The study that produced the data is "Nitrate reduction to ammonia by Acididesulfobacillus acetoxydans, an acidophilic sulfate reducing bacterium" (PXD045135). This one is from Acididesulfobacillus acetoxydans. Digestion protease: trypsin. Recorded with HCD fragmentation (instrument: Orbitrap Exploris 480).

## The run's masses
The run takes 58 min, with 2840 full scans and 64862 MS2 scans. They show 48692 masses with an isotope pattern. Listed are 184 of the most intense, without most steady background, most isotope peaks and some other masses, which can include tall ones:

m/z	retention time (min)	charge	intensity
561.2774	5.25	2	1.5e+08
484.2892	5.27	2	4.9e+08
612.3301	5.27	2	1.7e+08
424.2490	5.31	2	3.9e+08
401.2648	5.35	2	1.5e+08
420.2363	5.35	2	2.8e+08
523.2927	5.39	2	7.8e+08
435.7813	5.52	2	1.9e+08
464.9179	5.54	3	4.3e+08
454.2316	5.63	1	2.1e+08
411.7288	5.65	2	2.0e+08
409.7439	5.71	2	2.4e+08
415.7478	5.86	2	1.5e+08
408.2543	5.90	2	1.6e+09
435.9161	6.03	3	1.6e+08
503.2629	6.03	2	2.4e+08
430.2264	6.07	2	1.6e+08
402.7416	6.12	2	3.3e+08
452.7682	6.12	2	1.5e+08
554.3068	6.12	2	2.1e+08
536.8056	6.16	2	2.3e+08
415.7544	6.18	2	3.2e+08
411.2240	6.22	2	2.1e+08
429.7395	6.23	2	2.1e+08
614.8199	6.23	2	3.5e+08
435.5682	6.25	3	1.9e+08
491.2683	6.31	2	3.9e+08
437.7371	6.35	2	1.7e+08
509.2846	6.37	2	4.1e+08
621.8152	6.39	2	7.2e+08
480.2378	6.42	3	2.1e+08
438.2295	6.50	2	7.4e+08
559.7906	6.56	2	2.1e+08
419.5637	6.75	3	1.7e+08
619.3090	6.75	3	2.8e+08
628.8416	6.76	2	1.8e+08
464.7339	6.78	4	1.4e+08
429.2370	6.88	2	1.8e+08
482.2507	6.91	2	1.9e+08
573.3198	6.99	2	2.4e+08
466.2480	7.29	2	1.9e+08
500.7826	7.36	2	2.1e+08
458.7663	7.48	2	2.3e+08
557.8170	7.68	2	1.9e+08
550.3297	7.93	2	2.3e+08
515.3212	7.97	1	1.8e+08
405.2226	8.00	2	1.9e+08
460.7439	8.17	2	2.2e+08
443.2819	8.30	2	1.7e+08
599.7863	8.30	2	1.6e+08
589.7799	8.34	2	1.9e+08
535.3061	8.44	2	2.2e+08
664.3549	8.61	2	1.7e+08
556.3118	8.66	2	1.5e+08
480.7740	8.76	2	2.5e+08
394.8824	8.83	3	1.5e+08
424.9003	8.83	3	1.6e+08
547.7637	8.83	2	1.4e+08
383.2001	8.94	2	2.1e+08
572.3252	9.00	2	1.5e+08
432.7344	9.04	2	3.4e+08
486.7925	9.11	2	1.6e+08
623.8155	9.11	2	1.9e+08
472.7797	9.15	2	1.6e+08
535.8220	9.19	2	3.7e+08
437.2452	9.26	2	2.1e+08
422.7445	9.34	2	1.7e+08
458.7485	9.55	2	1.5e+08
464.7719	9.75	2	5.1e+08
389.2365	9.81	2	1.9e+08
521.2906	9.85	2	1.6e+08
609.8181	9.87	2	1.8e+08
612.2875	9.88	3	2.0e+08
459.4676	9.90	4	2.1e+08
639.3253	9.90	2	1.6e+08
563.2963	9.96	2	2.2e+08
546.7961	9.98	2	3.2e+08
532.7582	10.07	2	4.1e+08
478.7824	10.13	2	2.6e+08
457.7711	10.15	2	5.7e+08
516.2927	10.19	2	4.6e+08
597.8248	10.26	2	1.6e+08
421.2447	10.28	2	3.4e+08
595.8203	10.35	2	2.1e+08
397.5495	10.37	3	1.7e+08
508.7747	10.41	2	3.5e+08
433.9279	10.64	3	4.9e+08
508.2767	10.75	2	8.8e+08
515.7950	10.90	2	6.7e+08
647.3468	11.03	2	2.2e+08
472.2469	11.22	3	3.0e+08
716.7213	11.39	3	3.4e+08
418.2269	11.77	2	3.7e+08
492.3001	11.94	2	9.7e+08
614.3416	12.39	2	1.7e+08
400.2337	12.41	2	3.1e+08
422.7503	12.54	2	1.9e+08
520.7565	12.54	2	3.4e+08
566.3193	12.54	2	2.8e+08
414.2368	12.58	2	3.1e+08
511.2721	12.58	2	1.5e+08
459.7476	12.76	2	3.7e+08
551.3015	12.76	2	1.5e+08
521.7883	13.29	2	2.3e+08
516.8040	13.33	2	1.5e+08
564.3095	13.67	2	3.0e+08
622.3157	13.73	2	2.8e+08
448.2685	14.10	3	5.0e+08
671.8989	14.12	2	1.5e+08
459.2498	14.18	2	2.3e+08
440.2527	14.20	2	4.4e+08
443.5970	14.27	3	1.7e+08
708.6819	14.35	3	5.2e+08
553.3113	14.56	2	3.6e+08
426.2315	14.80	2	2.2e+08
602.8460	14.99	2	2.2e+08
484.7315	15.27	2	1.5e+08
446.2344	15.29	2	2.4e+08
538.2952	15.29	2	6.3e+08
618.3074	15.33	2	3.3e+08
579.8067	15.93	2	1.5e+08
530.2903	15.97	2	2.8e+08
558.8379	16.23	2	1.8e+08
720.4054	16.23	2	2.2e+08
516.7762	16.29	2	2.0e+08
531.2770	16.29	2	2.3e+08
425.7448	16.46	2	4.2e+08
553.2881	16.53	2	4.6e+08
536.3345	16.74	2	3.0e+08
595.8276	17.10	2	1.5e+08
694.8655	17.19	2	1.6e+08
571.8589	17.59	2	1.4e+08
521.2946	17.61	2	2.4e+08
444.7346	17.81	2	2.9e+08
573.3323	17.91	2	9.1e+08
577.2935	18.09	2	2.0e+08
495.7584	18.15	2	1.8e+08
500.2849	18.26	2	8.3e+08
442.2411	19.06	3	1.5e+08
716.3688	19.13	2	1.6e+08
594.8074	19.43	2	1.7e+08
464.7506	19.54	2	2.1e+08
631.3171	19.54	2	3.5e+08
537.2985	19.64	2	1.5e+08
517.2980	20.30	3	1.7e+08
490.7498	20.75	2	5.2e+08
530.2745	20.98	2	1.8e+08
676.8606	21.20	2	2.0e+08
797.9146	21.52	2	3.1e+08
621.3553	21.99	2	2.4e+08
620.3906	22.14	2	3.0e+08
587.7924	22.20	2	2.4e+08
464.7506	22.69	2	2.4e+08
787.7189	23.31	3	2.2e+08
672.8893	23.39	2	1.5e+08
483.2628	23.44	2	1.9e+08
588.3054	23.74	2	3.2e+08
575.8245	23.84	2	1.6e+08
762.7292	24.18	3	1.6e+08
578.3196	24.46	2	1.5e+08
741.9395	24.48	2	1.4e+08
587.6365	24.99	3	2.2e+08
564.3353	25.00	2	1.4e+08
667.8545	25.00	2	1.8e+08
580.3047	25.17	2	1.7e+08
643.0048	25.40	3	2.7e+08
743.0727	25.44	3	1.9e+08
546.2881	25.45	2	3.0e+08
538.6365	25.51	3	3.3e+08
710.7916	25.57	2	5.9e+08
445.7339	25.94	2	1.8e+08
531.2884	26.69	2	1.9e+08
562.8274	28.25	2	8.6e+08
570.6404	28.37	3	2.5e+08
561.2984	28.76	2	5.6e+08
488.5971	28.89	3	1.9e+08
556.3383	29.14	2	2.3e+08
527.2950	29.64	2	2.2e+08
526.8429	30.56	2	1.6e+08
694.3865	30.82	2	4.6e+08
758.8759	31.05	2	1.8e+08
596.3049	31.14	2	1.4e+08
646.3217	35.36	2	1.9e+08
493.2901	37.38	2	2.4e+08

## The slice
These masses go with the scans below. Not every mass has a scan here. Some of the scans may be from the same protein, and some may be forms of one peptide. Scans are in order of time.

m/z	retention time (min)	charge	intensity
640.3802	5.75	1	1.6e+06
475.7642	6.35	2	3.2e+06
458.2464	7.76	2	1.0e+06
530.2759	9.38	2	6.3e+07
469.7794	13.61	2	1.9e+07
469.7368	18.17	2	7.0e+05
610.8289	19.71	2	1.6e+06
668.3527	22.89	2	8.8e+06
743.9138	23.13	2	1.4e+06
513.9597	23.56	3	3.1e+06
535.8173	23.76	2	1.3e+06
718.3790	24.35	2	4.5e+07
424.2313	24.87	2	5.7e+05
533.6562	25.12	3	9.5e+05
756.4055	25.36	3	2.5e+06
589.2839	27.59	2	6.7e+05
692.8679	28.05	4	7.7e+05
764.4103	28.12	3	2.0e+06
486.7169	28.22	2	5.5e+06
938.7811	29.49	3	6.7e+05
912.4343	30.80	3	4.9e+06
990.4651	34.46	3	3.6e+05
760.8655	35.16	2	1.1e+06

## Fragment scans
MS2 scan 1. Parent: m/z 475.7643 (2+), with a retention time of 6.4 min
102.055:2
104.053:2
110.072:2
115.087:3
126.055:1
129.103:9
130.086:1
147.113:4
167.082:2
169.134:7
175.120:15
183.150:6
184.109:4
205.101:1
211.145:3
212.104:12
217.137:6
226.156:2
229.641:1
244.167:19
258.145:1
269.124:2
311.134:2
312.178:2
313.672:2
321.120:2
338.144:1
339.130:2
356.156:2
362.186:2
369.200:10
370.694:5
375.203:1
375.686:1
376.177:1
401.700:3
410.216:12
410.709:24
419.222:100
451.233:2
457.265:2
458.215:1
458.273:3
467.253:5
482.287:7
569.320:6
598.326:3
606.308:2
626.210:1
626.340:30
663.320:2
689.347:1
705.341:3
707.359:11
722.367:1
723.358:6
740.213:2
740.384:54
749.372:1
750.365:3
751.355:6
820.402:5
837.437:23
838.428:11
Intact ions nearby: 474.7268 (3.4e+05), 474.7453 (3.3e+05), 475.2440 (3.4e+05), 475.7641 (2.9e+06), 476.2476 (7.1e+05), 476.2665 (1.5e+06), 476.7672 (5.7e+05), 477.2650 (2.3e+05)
What each peak is: 419.222 y8^2+ | 740.384 y7 | 626.340 y6 | 410.709 y8-17^2+ | 837.437 y8 | 175.120 y1 | 410.216 y8-18^2+ | 212.104 int(PN) | 369.200 y3 | 482.287 y4 | 723.358 y7-17 | 183.150 a2 | 569.320 y5 | 467.253 precursor-17^2+ | 820.402 y8-17 | 370.694 y7^2+ | 184.109 int(PN-28) | 211.145 b2 | 269.124 int(PNG) | 312.178 y2 | 110.072 Imm-H | 356.156 int(PNGS) | 362.186 y7-17^2+ | 313.672 y6^2+ | 451.233 b5-18 | 722.367 y7-18 | 258.145 int(GSI)
Best hit: IPNGSIGHR
Reliability: 99%
From: nitrate reductase (quinone) (DEACI_1355, A0A8S0WF62)

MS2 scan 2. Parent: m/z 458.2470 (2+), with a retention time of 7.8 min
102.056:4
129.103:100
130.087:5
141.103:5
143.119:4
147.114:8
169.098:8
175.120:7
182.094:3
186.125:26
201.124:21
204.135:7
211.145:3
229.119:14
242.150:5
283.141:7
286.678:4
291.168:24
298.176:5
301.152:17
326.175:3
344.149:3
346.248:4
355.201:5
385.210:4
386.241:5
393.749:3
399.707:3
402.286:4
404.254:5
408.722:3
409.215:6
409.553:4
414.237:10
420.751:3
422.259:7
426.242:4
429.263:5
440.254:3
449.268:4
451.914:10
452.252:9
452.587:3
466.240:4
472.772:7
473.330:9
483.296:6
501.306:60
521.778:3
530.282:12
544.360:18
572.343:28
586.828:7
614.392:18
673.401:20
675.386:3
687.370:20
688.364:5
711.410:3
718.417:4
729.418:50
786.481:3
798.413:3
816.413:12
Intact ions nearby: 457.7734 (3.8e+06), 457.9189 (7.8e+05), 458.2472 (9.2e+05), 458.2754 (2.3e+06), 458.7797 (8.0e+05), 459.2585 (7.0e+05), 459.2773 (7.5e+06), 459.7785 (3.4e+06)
What each peak is: 129.103 y1-18 | 572.343 y5 | 201.124 a2 | 687.370 y6 | 229.119 b2 | 816.413 y7 | 147.114 y1 | 130.087 y1-17 | 102.056 Imm-E | 286.678 y5^2+ | 346.248 y3 | 344.149 b3 | 798.413 y7-18 | 399.707 y7-18^2+
Best hit: VEDPEKAK
Reliability: 98%
From: nitrate reductase (quinone) (DEACI_1355, A0A8S0WF62)

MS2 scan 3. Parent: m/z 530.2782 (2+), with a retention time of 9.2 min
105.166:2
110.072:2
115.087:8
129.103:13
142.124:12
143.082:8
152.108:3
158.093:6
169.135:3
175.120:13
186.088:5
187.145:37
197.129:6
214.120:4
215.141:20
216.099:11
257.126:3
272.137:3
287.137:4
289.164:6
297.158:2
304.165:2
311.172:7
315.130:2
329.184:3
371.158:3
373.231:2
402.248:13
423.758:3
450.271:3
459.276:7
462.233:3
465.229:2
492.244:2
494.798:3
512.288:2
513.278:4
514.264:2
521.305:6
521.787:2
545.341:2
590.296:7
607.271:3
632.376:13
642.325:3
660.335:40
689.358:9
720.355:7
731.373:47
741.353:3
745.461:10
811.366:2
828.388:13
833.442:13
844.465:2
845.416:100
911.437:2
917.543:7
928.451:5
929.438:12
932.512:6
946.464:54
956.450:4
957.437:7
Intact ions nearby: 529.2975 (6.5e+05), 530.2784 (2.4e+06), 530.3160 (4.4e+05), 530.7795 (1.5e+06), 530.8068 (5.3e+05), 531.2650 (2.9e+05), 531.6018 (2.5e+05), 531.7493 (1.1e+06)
What each peak is: 845.416 y7 | 946.464 y8 | 731.373 y6 | 660.335 y5 | 187.145 a2 | 215.141 b2 | 175.120 y1 | 402.248 y3 | 828.388 y7-17 | 929.438 y8-17 | 216.099 int(TN) | 311.172 b3-18 | 197.129 b2-18 | 158.093 y1-17 | 289.164 y2 | 186.088 int(NA) | 928.451 y8-18 | 513.278 y4-18 | 287.137 int(TNA) | 642.325 y5-18 | 329.184 b3 | 272.137 y2-17 | 315.130 int(NAE) | 514.264 y4-17
Best hit: ITNAEELNR
Reliability: 99%
From: L-lysine 2,3-aminomutase (DEACI_2443, A0A8S0WP87)
Likely also present: AANLVQTGER (2+, m/z 529.79): 143.082 b2 | 257.126 b3 | 304.165 y2 | 462.233 y4 | 590.296 y5 | 689.358 y6

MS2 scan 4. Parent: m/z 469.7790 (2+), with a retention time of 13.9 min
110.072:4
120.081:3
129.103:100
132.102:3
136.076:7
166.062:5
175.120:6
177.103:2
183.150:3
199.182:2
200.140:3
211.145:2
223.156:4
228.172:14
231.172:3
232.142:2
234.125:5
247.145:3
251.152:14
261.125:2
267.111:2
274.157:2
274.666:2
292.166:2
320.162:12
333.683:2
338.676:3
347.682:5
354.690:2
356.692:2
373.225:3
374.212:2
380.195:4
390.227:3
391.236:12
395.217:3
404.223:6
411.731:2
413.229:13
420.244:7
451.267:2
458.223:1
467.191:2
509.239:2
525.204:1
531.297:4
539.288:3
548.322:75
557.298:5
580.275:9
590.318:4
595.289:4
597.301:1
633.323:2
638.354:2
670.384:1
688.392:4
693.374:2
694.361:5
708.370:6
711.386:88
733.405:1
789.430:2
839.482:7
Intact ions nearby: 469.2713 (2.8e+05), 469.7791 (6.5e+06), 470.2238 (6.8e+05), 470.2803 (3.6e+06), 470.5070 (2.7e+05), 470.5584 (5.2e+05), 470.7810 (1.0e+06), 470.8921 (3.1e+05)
What each peak is: 711.386 y5 | 548.322 y4 | 228.172 b2 | 391.236 b3 | 420.244 y6^2+ | 136.076 Imm-Y | 839.482 y6 | 175.120 y1 | 694.361 y5-17 | 347.682 y5-17^2+ | 531.297 y4-17 | 373.225 b3-18 | 274.666 y4^2+ | 411.731 y6-17^2+ | 261.125 int(YP) | 451.267 y3 | 292.166 int(KY) | 211.145 b2-17 | 374.212 b3-17
Best hit: VKYPYIR
Reliability: 99%
From: nitrate reductase (quinone) (DEACI_1355, A0A8S0WF62)

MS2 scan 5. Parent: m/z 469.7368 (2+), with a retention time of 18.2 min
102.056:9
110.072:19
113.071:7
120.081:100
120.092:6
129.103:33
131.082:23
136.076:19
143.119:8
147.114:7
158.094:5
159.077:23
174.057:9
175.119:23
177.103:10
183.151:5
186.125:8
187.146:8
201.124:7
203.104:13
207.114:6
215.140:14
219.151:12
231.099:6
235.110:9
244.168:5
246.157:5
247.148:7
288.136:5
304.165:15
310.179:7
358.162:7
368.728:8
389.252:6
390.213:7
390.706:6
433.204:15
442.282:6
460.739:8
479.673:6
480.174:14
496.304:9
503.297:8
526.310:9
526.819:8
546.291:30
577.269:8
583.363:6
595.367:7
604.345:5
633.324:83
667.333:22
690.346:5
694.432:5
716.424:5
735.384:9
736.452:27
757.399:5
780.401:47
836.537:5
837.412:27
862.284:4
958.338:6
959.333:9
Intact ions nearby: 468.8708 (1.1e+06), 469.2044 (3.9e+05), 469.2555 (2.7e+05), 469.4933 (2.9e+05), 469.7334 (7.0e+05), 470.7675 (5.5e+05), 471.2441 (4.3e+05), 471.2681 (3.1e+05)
What each peak is: 120.081 Imm-F | 633.324 y5 | 780.401 y6 | 546.291 y4 | 837.412 y7 | 159.077 b2 | 175.119 y1 | 131.082 a2 | 433.204 y3 | 304.165 y2 | 235.110 int(FS) | 102.056 Imm-E | 201.124 int(SL) | 390.706 y6^2+ | 207.114 int(FS-28) | 158.094 y1-17 | 288.136 b3-18
Best hit: TGFSLEER
Reliability: 99%
From: DNA-directed DNA polymerase (DEACI_1974, A0A8S0WPZ3)

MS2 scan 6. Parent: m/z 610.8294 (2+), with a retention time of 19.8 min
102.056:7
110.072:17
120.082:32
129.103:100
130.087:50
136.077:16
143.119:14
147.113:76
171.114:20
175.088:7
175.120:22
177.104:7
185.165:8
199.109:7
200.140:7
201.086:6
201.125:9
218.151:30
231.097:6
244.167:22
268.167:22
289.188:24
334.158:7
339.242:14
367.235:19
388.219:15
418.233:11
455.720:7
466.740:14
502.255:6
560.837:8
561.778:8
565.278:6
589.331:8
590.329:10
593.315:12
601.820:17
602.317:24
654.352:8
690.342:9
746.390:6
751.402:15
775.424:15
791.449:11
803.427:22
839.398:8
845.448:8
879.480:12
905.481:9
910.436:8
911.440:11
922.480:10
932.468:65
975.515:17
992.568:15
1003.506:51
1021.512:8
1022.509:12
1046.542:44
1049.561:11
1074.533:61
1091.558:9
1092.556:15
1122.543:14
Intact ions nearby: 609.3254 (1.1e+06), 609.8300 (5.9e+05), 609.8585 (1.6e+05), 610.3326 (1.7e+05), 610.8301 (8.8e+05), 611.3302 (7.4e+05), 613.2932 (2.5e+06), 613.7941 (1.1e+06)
What each peak is: 129.103 y1-18 | 147.113 y1 | 932.468 b7 | 1074.533 b9 | 1003.506 b8 | 130.087 y1-17 | 1046.542 a9 | 120.082 Imm-F | 218.151 y2 | 289.188 y3 | 602.317 precursor-17^2+ | 803.427 b6 | 975.515 a8 | 601.820 precursor-18^2+ | 466.740 b7^2+ | 418.233 y4 | 201.125 y2-17 | 690.342 b5 | 334.158 b2 | 200.140 y2-18 | 102.056 Imm-E | 502.255 b8^2+
Best hit: FWREAIEAAK
Reliability: 99%
From: nitrate reductase (quinone) (DEACI_1355, A0A8S0WF62)

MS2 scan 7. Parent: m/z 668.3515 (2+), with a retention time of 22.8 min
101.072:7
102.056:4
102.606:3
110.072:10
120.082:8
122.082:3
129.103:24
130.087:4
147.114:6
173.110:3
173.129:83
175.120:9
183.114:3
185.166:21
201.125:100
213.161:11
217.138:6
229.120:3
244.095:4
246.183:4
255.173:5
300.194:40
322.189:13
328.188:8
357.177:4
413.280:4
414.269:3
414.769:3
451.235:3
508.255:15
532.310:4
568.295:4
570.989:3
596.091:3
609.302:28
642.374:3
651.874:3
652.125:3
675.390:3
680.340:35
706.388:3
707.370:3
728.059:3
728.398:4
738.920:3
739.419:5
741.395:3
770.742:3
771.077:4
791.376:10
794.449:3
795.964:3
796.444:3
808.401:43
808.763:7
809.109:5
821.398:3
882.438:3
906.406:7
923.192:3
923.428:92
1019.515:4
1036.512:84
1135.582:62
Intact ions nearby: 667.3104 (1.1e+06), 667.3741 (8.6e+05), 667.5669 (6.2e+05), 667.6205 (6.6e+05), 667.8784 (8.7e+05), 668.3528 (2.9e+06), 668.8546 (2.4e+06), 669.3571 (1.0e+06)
What each peak is: 201.125 b2 | 923.428 y8 | 1036.512 y9 | 173.129 a2 | 1135.582 y10 | 808.401 y7 | 300.194 b3 | 680.340 y6 | 609.302 y5 | 185.166 int(VL-28) | 508.255 y4 | 322.189 y2 | 213.161 int(VL) | 791.376 y7-17 | 175.120 y1 | 328.188 int(VLD) | 120.082 Imm-F | 101.072 Imm-Q | 906.406 y8-17 | 244.095 int(DQ) | 568.295 y10^2+ | 102.056 Imm-E | 413.280 b4 | 357.177 int(LDQ) | 183.114 b2-18 | 229.120 int(LD) | 451.235 y3
Best hit: TVVLDQATGEFR
Reliability: 99%
From: nitrate reductase (quinone) (DEACI_1355, A0A8S0WF62)

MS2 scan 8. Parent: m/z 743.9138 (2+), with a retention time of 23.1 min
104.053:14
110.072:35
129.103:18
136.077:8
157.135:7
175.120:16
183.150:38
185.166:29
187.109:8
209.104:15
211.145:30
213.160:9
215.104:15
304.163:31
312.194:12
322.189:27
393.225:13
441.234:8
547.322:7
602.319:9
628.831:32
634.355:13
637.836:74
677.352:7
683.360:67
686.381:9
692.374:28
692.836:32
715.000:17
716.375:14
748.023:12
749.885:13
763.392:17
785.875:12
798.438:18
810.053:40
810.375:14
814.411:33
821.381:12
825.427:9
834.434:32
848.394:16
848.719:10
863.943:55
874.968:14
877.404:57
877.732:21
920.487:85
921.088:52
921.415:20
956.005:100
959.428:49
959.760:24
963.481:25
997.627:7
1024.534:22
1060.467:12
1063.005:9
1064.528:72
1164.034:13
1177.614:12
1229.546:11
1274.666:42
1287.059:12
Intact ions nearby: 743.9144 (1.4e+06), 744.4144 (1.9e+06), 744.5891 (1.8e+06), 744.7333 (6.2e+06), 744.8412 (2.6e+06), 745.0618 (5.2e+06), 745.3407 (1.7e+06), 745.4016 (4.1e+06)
What each peak is: 637.836 y12^2+ | 1064.528 y10 | 1274.666 y12 | 628.831 y12-18^2+ | 834.434 y8 | 185.166 a2 | 963.481 y9 | 763.392 y7 | 175.120 y1 | 634.355 y6 | 1177.614 y11 | 312.194 int(PLT) | 213.160 b2 | 441.234 int(PLTE) | 547.322 y5
Best hit: VIPLTEAESTGITR
Reliability: 99%
From: L-lysine 2,3-aminomutase (DEACI_2443, A0A8S0WP87)

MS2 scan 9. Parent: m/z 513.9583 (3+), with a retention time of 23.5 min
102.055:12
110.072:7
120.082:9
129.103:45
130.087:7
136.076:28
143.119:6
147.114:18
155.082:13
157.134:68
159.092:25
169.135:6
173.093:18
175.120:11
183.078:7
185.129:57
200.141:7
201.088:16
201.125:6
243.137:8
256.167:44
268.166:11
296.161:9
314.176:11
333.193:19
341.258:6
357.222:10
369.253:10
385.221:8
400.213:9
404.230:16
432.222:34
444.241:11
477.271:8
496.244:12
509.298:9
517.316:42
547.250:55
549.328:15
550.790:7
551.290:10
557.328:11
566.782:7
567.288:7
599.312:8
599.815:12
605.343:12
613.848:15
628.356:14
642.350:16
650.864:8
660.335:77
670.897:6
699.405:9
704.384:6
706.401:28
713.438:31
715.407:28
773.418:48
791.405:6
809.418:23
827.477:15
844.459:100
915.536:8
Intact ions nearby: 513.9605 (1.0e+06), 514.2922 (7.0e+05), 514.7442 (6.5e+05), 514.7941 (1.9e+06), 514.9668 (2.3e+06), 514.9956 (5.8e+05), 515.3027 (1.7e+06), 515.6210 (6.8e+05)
What each peak is: 129.103 y1-18 | 517.316 y4 | 713.438 y6 | 159.092 Imm-W | 809.418 b8-18 | 333.193 y2 | 173.093 a2 | 147.114 y1 | 201.088 b2 | 404.230 y3 | 827.477 y7 | 613.848 y11^2+ | 549.328 y10^2+ | 605.343 y11-17^2+ | 102.055 a1 | 496.244 b5-18 | 314.176 b3 | 357.222 y6^2+ | 296.161 b3-18 | 385.221 int(AAKN) | 130.087 y1-17 | 183.078 b2-18
Best hit: EAIEAAKNPVLAWK
Reliability: 99%
From: nitrate reductase (quinone) (DEACI_1355, A0A8S0WF62)
Likely also present: ALALLDGAER (2+, m/z 514.79): 175.120 y1 | 185.129 b2 | 256.167 b3 | 369.253 b4 | 432.222 y4 | 547.250 y5 | 660.335 y6 | 773.418 y7 | 844.459 y8

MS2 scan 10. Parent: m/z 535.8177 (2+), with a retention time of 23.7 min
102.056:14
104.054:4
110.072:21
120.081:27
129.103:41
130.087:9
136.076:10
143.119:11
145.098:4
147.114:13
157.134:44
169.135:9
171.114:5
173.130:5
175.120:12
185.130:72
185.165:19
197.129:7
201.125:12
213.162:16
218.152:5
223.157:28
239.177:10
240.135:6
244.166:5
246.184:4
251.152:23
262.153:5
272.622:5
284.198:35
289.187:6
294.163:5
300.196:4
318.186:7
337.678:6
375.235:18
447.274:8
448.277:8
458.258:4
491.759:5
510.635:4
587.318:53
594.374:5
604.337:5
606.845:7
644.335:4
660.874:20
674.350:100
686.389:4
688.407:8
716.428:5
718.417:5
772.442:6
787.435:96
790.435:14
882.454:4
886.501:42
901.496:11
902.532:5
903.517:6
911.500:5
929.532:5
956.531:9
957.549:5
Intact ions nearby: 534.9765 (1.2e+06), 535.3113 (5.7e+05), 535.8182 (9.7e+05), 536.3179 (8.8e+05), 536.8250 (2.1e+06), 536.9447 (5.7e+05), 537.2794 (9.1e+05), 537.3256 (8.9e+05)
What each peak is: 674.350 y6 | 787.435 y7 | 185.130 b2 | 587.318 y5 | 157.134 a2 | 886.501 y8 | 284.198 b3 | 185.165 int(LV-28) | 375.235 y3 | 213.162 int(LV) | 175.120 y1 | 201.125 int(LS) | 337.678 y6^2+ | 294.163 y5^2+ | 173.130 int(LS-28) | 262.153 y2 | 300.196 int(VLS)
Best hit: ALVLSPDLSR
Reliability: 99%
From: DNA-directed DNA polymerase (DEACI_1974, A0A8S0WPZ3)

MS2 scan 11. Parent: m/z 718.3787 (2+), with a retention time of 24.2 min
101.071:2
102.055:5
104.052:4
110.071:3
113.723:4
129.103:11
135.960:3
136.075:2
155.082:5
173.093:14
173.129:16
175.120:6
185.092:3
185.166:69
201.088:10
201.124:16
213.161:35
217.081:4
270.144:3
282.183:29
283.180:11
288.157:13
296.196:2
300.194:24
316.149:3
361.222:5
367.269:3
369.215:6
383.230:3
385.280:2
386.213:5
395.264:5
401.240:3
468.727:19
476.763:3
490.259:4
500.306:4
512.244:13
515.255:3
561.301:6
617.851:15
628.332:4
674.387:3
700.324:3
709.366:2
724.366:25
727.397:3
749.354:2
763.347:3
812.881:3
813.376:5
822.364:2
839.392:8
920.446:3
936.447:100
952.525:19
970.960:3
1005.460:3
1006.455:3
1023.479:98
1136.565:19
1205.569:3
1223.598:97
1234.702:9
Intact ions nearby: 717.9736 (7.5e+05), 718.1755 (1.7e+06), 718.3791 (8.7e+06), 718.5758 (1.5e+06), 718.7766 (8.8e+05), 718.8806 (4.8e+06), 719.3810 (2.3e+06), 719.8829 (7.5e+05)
What each peak is: 936.447 y8 | 1023.479 y9 | 1223.598 y11 | 185.166 a2 | 213.161 b2 | 282.183 b3-18 | 724.366 y6 | 300.194 b3 | 1136.565 y10 | 468.727 y8^2+ | 201.124 int(IS) | 173.129 int(IS-28) | 173.093 int(AE-28) | 512.244 y9^2+ | 288.157 int(SIS) | 201.088 int(AE) | 839.392 y7 | 561.301 y5 | 175.120 y1 | 395.264 b4-18 | 361.222 y3 | 102.055 Imm-E | 500.306 b5 | 217.081 int(ES) | 1006.455 y9-17 | 316.149 int(ESV) | 1005.460 y9-18 | 185.092 int(SP) | 270.144 int(SIS-18) | 401.240 int(ISIS) | 136.075 Imm-Y | 822.364 y7-17
Best hit: VISISPDYAESVR
Reliability: 99%
From: nitrate reductase (quinone) (DEACI_1355, A0A8S0WF62)

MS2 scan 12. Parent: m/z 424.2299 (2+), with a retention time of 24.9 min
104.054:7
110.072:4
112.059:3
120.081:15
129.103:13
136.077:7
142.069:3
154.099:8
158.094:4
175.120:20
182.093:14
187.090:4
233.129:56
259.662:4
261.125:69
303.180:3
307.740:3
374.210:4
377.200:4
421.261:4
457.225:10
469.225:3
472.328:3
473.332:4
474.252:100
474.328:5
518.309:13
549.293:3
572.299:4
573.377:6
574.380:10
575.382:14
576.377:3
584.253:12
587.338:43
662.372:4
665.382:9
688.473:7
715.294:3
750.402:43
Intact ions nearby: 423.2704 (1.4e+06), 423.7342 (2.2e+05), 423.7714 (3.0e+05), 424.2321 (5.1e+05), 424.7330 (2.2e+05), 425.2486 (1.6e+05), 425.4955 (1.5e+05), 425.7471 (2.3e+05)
What each peak is: 175.120 y1 | 120.081 Imm-F | 518.309 y4 | 665.382 y5 | 158.094 y1-17 | 421.261 y3 | 259.662 y4^2+
Best hit: [Gln->pyro-Glu]-QAFPFVR
Reliability: 90%
From: RNA polymerase sigma factor 54 interaction domain protein (DEACI_0794, A0A8S0Y038)

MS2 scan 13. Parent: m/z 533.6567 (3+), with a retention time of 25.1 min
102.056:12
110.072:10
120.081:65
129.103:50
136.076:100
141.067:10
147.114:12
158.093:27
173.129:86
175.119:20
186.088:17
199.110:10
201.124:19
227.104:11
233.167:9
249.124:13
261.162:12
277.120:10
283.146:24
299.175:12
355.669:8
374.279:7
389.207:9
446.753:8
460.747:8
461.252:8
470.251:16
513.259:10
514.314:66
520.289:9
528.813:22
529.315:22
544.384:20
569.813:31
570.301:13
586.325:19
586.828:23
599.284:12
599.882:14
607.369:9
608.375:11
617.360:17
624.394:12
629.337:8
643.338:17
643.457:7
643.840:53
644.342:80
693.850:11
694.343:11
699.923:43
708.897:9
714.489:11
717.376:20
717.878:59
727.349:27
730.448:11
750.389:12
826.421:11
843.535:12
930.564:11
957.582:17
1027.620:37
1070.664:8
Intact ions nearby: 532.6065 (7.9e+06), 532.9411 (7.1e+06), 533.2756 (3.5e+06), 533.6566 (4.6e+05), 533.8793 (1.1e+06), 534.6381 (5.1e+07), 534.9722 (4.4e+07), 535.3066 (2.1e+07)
What each peak is: 173.129 a2 | 129.103 y1-18 | 699.923 y12^2+ | 201.124 b2 | 957.582 y8 | 617.360 y5 | 599.882 y10^2+ | 102.056 Imm-E | 843.535 y7 | 147.114 y1 | 730.448 y6 | 1070.664 y9 | 374.279 y3
Best hit: SLAEKLNLLENKVK
Reliability: 99%
From: RNA polymerase sigma factor 54 interaction domain protein (DEACI_0794, A0A8S0Y038)
Likely also present: NALFEPSEAVGIVKK (3+, m/z 534.64): 186.088 b2 | 299.175 b3 | 544.384 y5 | 643.457 y6 | 714.489 y7 | 930.564 y9 | 1027.620 y10

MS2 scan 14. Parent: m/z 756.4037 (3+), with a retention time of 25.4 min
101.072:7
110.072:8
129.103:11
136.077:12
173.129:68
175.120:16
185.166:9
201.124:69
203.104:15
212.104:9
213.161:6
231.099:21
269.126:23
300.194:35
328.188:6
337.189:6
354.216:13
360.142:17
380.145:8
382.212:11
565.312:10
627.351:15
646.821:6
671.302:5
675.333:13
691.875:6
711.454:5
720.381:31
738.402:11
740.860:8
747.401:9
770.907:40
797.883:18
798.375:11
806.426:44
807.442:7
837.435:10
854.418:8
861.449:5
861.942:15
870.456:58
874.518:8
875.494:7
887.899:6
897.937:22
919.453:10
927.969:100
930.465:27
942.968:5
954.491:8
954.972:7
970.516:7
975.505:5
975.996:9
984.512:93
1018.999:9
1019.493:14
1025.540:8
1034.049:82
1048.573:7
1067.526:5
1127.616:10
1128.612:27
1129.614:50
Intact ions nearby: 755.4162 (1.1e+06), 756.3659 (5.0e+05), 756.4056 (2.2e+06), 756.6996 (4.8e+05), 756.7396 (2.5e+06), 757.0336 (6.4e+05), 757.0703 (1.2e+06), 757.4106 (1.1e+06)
Against scan 7, this peptide measures about 931.50 Da heavier. Recurring here: scan 7's b2, b3 and y1. Moved by the same mass, divided by the ion's charge: that scan's y10^2+ to 1034.049 (y19^2+ here).
What each peak is: 927.969 y17^2+ | 984.512 y18^2+ | 1034.049 y19^2+ | 201.124 b2 | 173.129 a2 | 870.456 y16^2+ | 806.426 y15^2+ | 770.907 y14^2+ | 300.194 b3 | 720.381 y13^2+ | 269.126 int(PNG) | 175.120 y1 | 861.942 y16-17^2+ | 627.351 y11^2+ | 382.212 int(IPNG) | 837.435 y8 | 919.453 y17-17^2+ | 975.996 y18-17^2+ | 212.104 int(PN) | 185.166 int(VL-28) | 1025.540 y19-17^2+ | 110.072 Imm-H | 101.072 Imm-Q | 328.188 int(VLD) | 691.875 y12^2+ | 213.161 int(VL) | 861.449 y16-18^2+ | 975.505 y18-18^2+
Best hit: TVVLDQATGEFRIPNGSIGHR
Reliability: 99%
From: nitrate reductase (quinone) (DEACI_1355, A0A8S0WF62)

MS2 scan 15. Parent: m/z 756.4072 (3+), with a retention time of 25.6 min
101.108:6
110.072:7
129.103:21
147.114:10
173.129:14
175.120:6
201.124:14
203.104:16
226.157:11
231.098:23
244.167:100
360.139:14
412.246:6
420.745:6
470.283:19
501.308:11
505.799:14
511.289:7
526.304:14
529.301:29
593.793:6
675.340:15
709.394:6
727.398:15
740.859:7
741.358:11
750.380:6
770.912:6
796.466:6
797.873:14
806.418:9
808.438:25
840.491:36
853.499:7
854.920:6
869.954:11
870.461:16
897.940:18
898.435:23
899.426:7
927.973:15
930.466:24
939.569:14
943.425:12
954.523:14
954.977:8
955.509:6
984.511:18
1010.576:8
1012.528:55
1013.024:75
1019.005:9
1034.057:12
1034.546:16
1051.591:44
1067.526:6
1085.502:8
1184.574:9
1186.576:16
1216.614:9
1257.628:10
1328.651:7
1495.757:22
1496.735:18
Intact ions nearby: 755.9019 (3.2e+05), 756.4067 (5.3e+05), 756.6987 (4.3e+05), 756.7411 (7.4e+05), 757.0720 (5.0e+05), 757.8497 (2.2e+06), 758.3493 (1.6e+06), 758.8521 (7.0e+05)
The same precursor as scan 14 and at about the same time. Recurring here: scan 14's b2, y1, y14^2+, y15^2+, y16^2+, y17^2+, y18^2+ and y19^2+.
What each peak is: 984.511 y18^2+ | 870.461 y16^2+ | 927.973 y17^2+ | 727.398 b7 | 173.129 a2 | 201.124 b2 | 1034.057 y19^2+ | 806.418 y15^2+ | 110.072 Imm-H | 770.912 y14^2+ | 709.394 b7-18 | 175.120 y1
Best hit: TVVLDQATGEFRIPNGSIGHR
Reliability: 90%
From: nitrate reductase (quinone) (DEACI_1355, A0A8S0WF62)

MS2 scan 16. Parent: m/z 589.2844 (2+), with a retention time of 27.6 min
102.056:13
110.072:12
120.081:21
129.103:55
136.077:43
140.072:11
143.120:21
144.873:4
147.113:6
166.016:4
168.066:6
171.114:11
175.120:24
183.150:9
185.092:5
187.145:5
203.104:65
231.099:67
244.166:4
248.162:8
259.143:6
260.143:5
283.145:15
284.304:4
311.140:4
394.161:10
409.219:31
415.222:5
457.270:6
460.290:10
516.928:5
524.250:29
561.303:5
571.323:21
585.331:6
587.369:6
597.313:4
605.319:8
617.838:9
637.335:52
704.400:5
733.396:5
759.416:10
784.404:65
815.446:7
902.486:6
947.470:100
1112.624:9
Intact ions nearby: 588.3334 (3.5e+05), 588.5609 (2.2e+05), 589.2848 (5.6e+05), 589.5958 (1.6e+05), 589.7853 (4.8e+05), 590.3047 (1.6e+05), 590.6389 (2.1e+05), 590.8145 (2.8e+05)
What each peak is: 947.470 y7 | 231.099 b2 | 784.404 y6 | 203.104 a2 | 637.335 y5 | 136.077 Imm-Y | 409.219 y3 | 524.250 y4 | 175.120 y1 | 120.081 Imm-F | 283.145 int(YF-28) | 102.056 Imm-E | 394.161 b3 | 311.140 int(YF)
Best hit: TEYFLDYAR
Reliability: 99%
From: nitrate reductase (quinone) (DEACI_1355, A0A8S0WF62)

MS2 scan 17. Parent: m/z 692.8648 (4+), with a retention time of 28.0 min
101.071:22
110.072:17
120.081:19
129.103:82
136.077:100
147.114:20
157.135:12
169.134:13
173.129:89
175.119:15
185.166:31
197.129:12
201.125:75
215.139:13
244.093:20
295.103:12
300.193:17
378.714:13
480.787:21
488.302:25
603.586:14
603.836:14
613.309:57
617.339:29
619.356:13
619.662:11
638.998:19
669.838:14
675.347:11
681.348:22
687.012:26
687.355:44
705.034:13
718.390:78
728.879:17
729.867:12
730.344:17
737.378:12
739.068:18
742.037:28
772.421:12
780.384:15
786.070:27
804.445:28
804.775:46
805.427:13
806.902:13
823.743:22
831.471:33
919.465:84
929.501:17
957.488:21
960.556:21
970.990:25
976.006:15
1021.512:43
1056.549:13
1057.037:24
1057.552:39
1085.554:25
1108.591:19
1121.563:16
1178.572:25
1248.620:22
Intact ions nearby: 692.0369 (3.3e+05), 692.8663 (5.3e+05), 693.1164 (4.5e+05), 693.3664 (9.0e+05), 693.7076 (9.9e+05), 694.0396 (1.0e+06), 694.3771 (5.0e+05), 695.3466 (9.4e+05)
Relative to scan 15, this peptide measures about 501.23 Da heavier. Shared peaks include that scan's b2. Shifted by that mass, divided by the ion's charge: scan 15's y14^2+ to 1021.512 (y18^2+ here), y15^2+ to 1057.037 (y19^2+ here), y17^2+ to 1178.572 (y21^2+ here).
What each peak is: 173.129 a2 | 129.103 y1-18 | 201.125 b2 | 1021.512 y18^2+ | 970.990 y17^2+ | 1178.572 y21^2+ | 1057.037 y19^2+ | 681.348 y18^3+ | 823.743 y22^3+ | 101.071 Imm-Q | 147.114 y1 | 120.081 Imm-F | 110.072 Imm-H | 300.193 b3 | 669.838 y12^2+ | 705.034 y19^3+ | 675.347 y5
Best hit: TVVLDQATGEFRIPN[Deamidated]GSIGHRWEGK
Reliability: 65%
From: nitrate reductase (quinone) (DEACI_1355, A0A8S0WF62), if the peptide is right

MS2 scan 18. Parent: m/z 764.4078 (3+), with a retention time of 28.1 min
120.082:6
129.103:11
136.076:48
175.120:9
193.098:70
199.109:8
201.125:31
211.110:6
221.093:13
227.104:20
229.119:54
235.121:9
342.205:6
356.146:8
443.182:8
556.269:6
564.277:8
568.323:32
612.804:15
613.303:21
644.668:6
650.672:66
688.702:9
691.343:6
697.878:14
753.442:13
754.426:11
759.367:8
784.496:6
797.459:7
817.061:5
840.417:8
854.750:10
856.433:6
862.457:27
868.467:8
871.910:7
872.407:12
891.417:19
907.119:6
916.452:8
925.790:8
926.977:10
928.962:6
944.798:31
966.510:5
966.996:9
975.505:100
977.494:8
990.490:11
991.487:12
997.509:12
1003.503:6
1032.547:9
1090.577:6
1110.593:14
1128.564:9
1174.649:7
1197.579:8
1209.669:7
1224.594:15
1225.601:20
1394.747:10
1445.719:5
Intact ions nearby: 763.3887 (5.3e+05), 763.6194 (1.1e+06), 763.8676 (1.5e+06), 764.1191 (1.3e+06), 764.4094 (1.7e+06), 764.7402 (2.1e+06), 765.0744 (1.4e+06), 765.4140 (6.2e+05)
What each peak is: 975.505 y18^2+ | 650.672 y18^3+ | 229.119 b2 | 568.323 y5 | 201.125 a2 | 862.457 b16^2+ | 697.878 y13^2+ | 1110.593 y10 | 753.442 y7 | 997.509 y9 | 754.426 y14^2+ | 1394.747 y13 | 926.977 y17^2+ | 175.120 y1 | 966.996 y18-17^2+ | 443.182 int(PESE) | 868.467 y8 | 1209.669 y11 | 211.110 b2-18 | 342.205 b3 | 966.510 y18-18^2+
Best hit: EVIPESELGQVLEDGKPQPAR
Reliability: 99%
From: RNA polymerase sigma factor 54 interaction domain protein (DEACI_0794, A0A8S0Y038)
Likely also present: GYGGGVIGRYTDLPEEYPHVAEFHTMR (4+, m/z 763.62): 221.093 b2 | 691.343 y5 | 891.417 y7 | 990.490 y8 | 1224.594 y10

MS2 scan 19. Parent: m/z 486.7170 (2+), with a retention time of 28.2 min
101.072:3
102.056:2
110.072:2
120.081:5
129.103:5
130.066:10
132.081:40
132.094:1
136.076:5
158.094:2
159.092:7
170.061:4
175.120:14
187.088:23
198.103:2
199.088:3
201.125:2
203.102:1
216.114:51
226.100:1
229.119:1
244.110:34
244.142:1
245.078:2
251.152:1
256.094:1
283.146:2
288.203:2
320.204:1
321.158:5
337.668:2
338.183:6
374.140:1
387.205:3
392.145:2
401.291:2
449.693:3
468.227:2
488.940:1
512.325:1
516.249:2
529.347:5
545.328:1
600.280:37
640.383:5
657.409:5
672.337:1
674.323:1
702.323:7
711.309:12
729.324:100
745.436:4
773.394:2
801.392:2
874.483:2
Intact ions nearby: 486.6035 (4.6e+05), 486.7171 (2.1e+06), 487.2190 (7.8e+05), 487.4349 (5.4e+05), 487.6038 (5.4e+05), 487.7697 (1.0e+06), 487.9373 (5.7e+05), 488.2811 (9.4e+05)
What each peak is: 729.324 y5 | 216.114 a2 | 600.280 y4 | 244.110 b2 | 175.120 y1 | 711.309 y5-18 | 159.092 Imm-W | 338.183 y2 | 321.158 y2-17 | 120.081 Imm-F | 136.076 Imm-Y | 449.693 y6-17^2+ | 102.056 Imm-E | 468.227 y3-17 | 245.078 int(ED) | 392.145 int(EDF) | 158.094 y1-17 | 226.100 b2-18 | 374.140 int(EDF-18)
Best hit: GWEDFYR
Reliability: 95%
From: nitrate reductase (quinone) (DEACI_1355, A0A8S0WF62)
Likely also present: TEREWVQQLLR (3+, m/z 486.60): 288.203 y2 | 401.291 y3 | 529.347 y4 | 657.409 y5 | 702.323 b5 | 801.392 b6

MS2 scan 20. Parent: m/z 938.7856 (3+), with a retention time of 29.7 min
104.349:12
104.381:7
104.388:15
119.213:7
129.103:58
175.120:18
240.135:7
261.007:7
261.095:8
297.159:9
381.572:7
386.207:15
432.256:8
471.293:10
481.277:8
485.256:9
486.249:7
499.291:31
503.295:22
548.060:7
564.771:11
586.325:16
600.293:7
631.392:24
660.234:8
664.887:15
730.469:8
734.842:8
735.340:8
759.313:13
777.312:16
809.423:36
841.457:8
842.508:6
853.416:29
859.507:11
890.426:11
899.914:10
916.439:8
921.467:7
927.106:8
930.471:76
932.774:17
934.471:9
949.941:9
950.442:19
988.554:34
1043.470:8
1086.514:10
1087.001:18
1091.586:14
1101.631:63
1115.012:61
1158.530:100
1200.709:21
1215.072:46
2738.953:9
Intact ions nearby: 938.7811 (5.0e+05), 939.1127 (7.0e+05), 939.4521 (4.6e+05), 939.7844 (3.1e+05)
What each peak is: 1158.530 y19^2+ | 1115.012 y18^2+ | 1215.072 y20^2+ | 499.291 b5 | 950.442 y15^2+ iso1 | 175.120 y1 | 932.774 precursor-18^3+ | 586.325 b6 | 386.207 b4 | 564.771 y8^2+ | 471.293 a5 | 485.256 y3 | 949.941 y15^2+ | 735.340 y11^2+ iso1 | 734.842 y11^2+ | 481.277 b5-18
Best hit: AGEKLSGSWTEVTPQDRGWEDFYR
Reliability: 90%
From: nitrate reductase (quinone) (DEACI_1355, A0A8S0WF62)

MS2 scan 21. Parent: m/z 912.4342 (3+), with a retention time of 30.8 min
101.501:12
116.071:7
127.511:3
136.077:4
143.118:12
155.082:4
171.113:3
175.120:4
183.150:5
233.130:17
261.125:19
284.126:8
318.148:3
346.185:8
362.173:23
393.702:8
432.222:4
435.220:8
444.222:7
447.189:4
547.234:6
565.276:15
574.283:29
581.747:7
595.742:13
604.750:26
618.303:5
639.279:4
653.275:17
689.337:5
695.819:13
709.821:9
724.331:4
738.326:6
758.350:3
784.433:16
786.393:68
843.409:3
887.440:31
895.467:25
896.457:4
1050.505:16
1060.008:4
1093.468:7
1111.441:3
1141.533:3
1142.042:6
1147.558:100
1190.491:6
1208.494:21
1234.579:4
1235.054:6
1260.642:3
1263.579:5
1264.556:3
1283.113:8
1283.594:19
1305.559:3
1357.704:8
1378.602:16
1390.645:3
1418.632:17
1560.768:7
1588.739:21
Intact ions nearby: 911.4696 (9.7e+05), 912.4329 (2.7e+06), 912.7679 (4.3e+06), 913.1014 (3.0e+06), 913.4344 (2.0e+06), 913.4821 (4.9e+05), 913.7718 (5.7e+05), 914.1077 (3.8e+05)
What each peak is: 1147.558 y9 | 786.393 y6 | 887.440 y7 | 574.283 y9^2+ | 362.173 int(PYT) | 1588.739 b14 | 261.125 int(YP) | 233.130 int(YP-28) | 1378.602 b12 | 1050.505 y8 | 565.276 y9-18^2+ | 143.118 a2 | 284.126 int(PGE) | 1357.704 y11 | 435.220 y7-18^2+ | 393.702 y6^2+ | 444.222 y7^2+ | 1142.042 y18^2+ iso1 | 738.326 b13^2+ | 689.337 y5 | 618.303 y4 | 1263.579 b11 | 1234.579 y20^2+ | 447.189 int(PGEY) | 1060.008 y17^2+ | 175.120 y1 | 155.082 int(PG) | 432.222 y3 | 136.077 Imm-Y | 1141.533 y18^2+ | 843.409 b15^2+ | 1260.642 y10 | 171.113 b2
Best hit: GLPGEYPRDYDDPLPYTPAWQER
Reliability: 99%
From: nitrate reductase (quinone) (DEACI_1355, A0A8S0WF62)

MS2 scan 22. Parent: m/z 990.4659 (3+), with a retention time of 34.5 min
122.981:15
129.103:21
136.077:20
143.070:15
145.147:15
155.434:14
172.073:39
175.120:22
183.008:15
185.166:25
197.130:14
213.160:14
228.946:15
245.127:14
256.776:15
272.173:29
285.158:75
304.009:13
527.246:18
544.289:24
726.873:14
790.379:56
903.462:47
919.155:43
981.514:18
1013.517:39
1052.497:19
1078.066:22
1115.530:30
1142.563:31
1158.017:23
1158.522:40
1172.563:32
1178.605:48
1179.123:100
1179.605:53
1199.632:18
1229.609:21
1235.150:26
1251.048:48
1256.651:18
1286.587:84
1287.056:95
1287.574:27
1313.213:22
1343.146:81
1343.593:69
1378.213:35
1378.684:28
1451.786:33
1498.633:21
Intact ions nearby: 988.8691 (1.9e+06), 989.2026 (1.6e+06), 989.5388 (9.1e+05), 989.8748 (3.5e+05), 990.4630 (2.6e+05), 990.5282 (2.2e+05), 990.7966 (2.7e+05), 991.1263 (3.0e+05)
What each peak is: 1286.587 y22^2+ | 285.158 b3 | 790.379 y6 | 1251.048 y21^2+ | 903.462 y7 | 1158.522 y20^2+ iso1 | 172.073 b2 | 1172.563 y10 | 1115.530 y9 | 272.173 y2 | 1158.017 y20^2+ | 175.120 y1 | 136.077 Imm-Y
Best hit: NGIIAWENQATDYPTTGPDLPEYEPR and a sodium ion in place of a proton (+21.982 Da), position not fixed by the fragments
Reliability: 40%
From: nitrate reductase (quinone) (DEACI_1355, A0A8S0WF62), if the peptide is right

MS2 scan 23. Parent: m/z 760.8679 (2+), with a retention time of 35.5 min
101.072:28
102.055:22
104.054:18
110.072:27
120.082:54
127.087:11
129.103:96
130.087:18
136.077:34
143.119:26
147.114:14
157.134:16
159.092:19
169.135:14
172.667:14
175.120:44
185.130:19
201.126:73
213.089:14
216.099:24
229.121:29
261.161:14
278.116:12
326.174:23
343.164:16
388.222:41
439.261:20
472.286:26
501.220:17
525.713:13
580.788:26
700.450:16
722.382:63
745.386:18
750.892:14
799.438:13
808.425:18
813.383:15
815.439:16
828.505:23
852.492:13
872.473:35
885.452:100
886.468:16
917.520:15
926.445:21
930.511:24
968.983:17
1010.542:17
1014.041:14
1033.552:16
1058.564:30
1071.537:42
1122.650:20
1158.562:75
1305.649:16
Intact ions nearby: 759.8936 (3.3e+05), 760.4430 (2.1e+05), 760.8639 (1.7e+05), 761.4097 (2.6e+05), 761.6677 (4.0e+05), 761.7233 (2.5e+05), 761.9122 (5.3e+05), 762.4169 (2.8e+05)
What each peak is: 885.452 y7 | 1158.562 y9 | 722.382 y6 | 120.082 Imm-F | 175.120 y1 | 1071.537 y8 | 136.077 Imm-Y | 101.072 a2 | 472.286 y4 | 216.099 b3 | 159.092 Imm-W | 1305.649 y10
Best hit: GASFSWYSYSPLR
Reliability: 99%
From: nitrate reductase (quinone) (DEACI_1355, A0A8S0WF62)

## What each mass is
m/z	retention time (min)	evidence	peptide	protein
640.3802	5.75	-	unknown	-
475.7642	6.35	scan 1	IPNGSIGHR	nitrate reductase (quinone) (A0A8S0WF62)
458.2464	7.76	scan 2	VEDPEKAK	nitrate reductase (quinone) (A0A8S0WF62)
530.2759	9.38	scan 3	ITNAEELNR	L-lysine 2,3-aminomutase (A0A8S0WP87)
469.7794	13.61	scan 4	VKYPYIR	nitrate reductase (quinone) (A0A8S0WF62)
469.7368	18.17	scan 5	TGFSLEER	DNA-directed DNA polymerase (A0A8S0WPZ3)
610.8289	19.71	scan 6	FWREAIEAAK	nitrate reductase (quinone) (A0A8S0WF62)
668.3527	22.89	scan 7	TVVLDQATGEFR	nitrate reductase (quinone) (A0A8S0WF62)
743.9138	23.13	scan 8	VIPLTEAESTGITR	L-lysine 2,3-aminomutase (A0A8S0WP87)
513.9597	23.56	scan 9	EAIEAAKNPVLAWK	nitrate reductase (quinone) (A0A8S0WF62)
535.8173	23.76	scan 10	ALVLSPDLSR	DNA-directed DNA polymerase (A0A8S0WPZ3)
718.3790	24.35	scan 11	VISISPDYAESVR	nitrate reductase (quinone) (A0A8S0WF62)
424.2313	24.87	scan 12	[Gln->pyro-Glu]-QAFPFVR	RNA polymerase sigma factor 54 interaction domain protein (A0A8S0Y038)
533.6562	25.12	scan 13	SLAEKLNLLENKVK	RNA polymerase sigma factor 54 interaction domain protein (A0A8S0Y038)
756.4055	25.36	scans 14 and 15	TVVLDQATGEFRIPNGSIGHR	nitrate reductase (quinone) (A0A8S0WF62)
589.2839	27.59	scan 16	TEYFLDYAR	nitrate reductase (quinone) (A0A8S0WF62)
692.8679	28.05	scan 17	TVVLDQATGEFRIPN[Deamidated]GSIGHRWEGK (uncertain)	nitrate reductase (quinone) (A0A8S0WF62), if the peptide is right
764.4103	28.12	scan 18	EVIPESELGQVLEDGKPQPAR	RNA polymerase sigma factor 54 interaction domain protein (A0A8S0Y038)
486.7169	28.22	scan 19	GWEDFYR	nitrate reductase (quinone) (A0A8S0WF62)
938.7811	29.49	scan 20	AGEKLSGSWTEVTPQDRGWEDFYR	nitrate reductase (quinone) (A0A8S0WF62)
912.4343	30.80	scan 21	GLPGEYPRDYDDPLPYTPAWQER	nitrate reductase (quinone) (A0A8S0WF62)
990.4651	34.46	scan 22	NGIIAWENQATDYPTTGPDLPEYEPR with a sodium ion in place of a proton (+21.982 Da); the site is not settled (only a guess)	nitrate reductase (quinone) (A0A8S0WF62), if the peptide is right
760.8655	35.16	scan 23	GASFSWYSYSPLR	nitrate reductase (quinone) (A0A8S0WF62)

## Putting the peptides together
- Scans 1, 2, 4, 6, 7, 9, 11, 14, 15, 16, 19, 20, 21 and 23: 13 peptides of nitrate reductase (quinone) (DEACI_1355, A0A8S0WF62). These scans cover residues 17-40, 99-118, 124-140, 143-150, 281-293, 327-335, 375-395 and 477-499 of its 1228 residues. Scans 17 and 22 may belong here too.
- Scans 3 and 8: 2 peptides of L-lysine 2,3-aminomutase (DEACI_2443, A0A8S0WP87). These scans cover residues 29-51 of its 414 residues.
- Scans 5 and 10: 2 peptides of DNA-directed DNA polymerase (DEACI_1974, A0A8S0WPZ3). These scans cover residues 470-479 and 816-823 of its 1247 residues.
- Scans 12, 13 and 18: 3 peptides of RNA polymerase sigma factor 54 interaction domain protein (DEACI_0794, A0A8S0Y038). These scans cover residues 78-98, 253-266 and 337-343 of its 598 residues.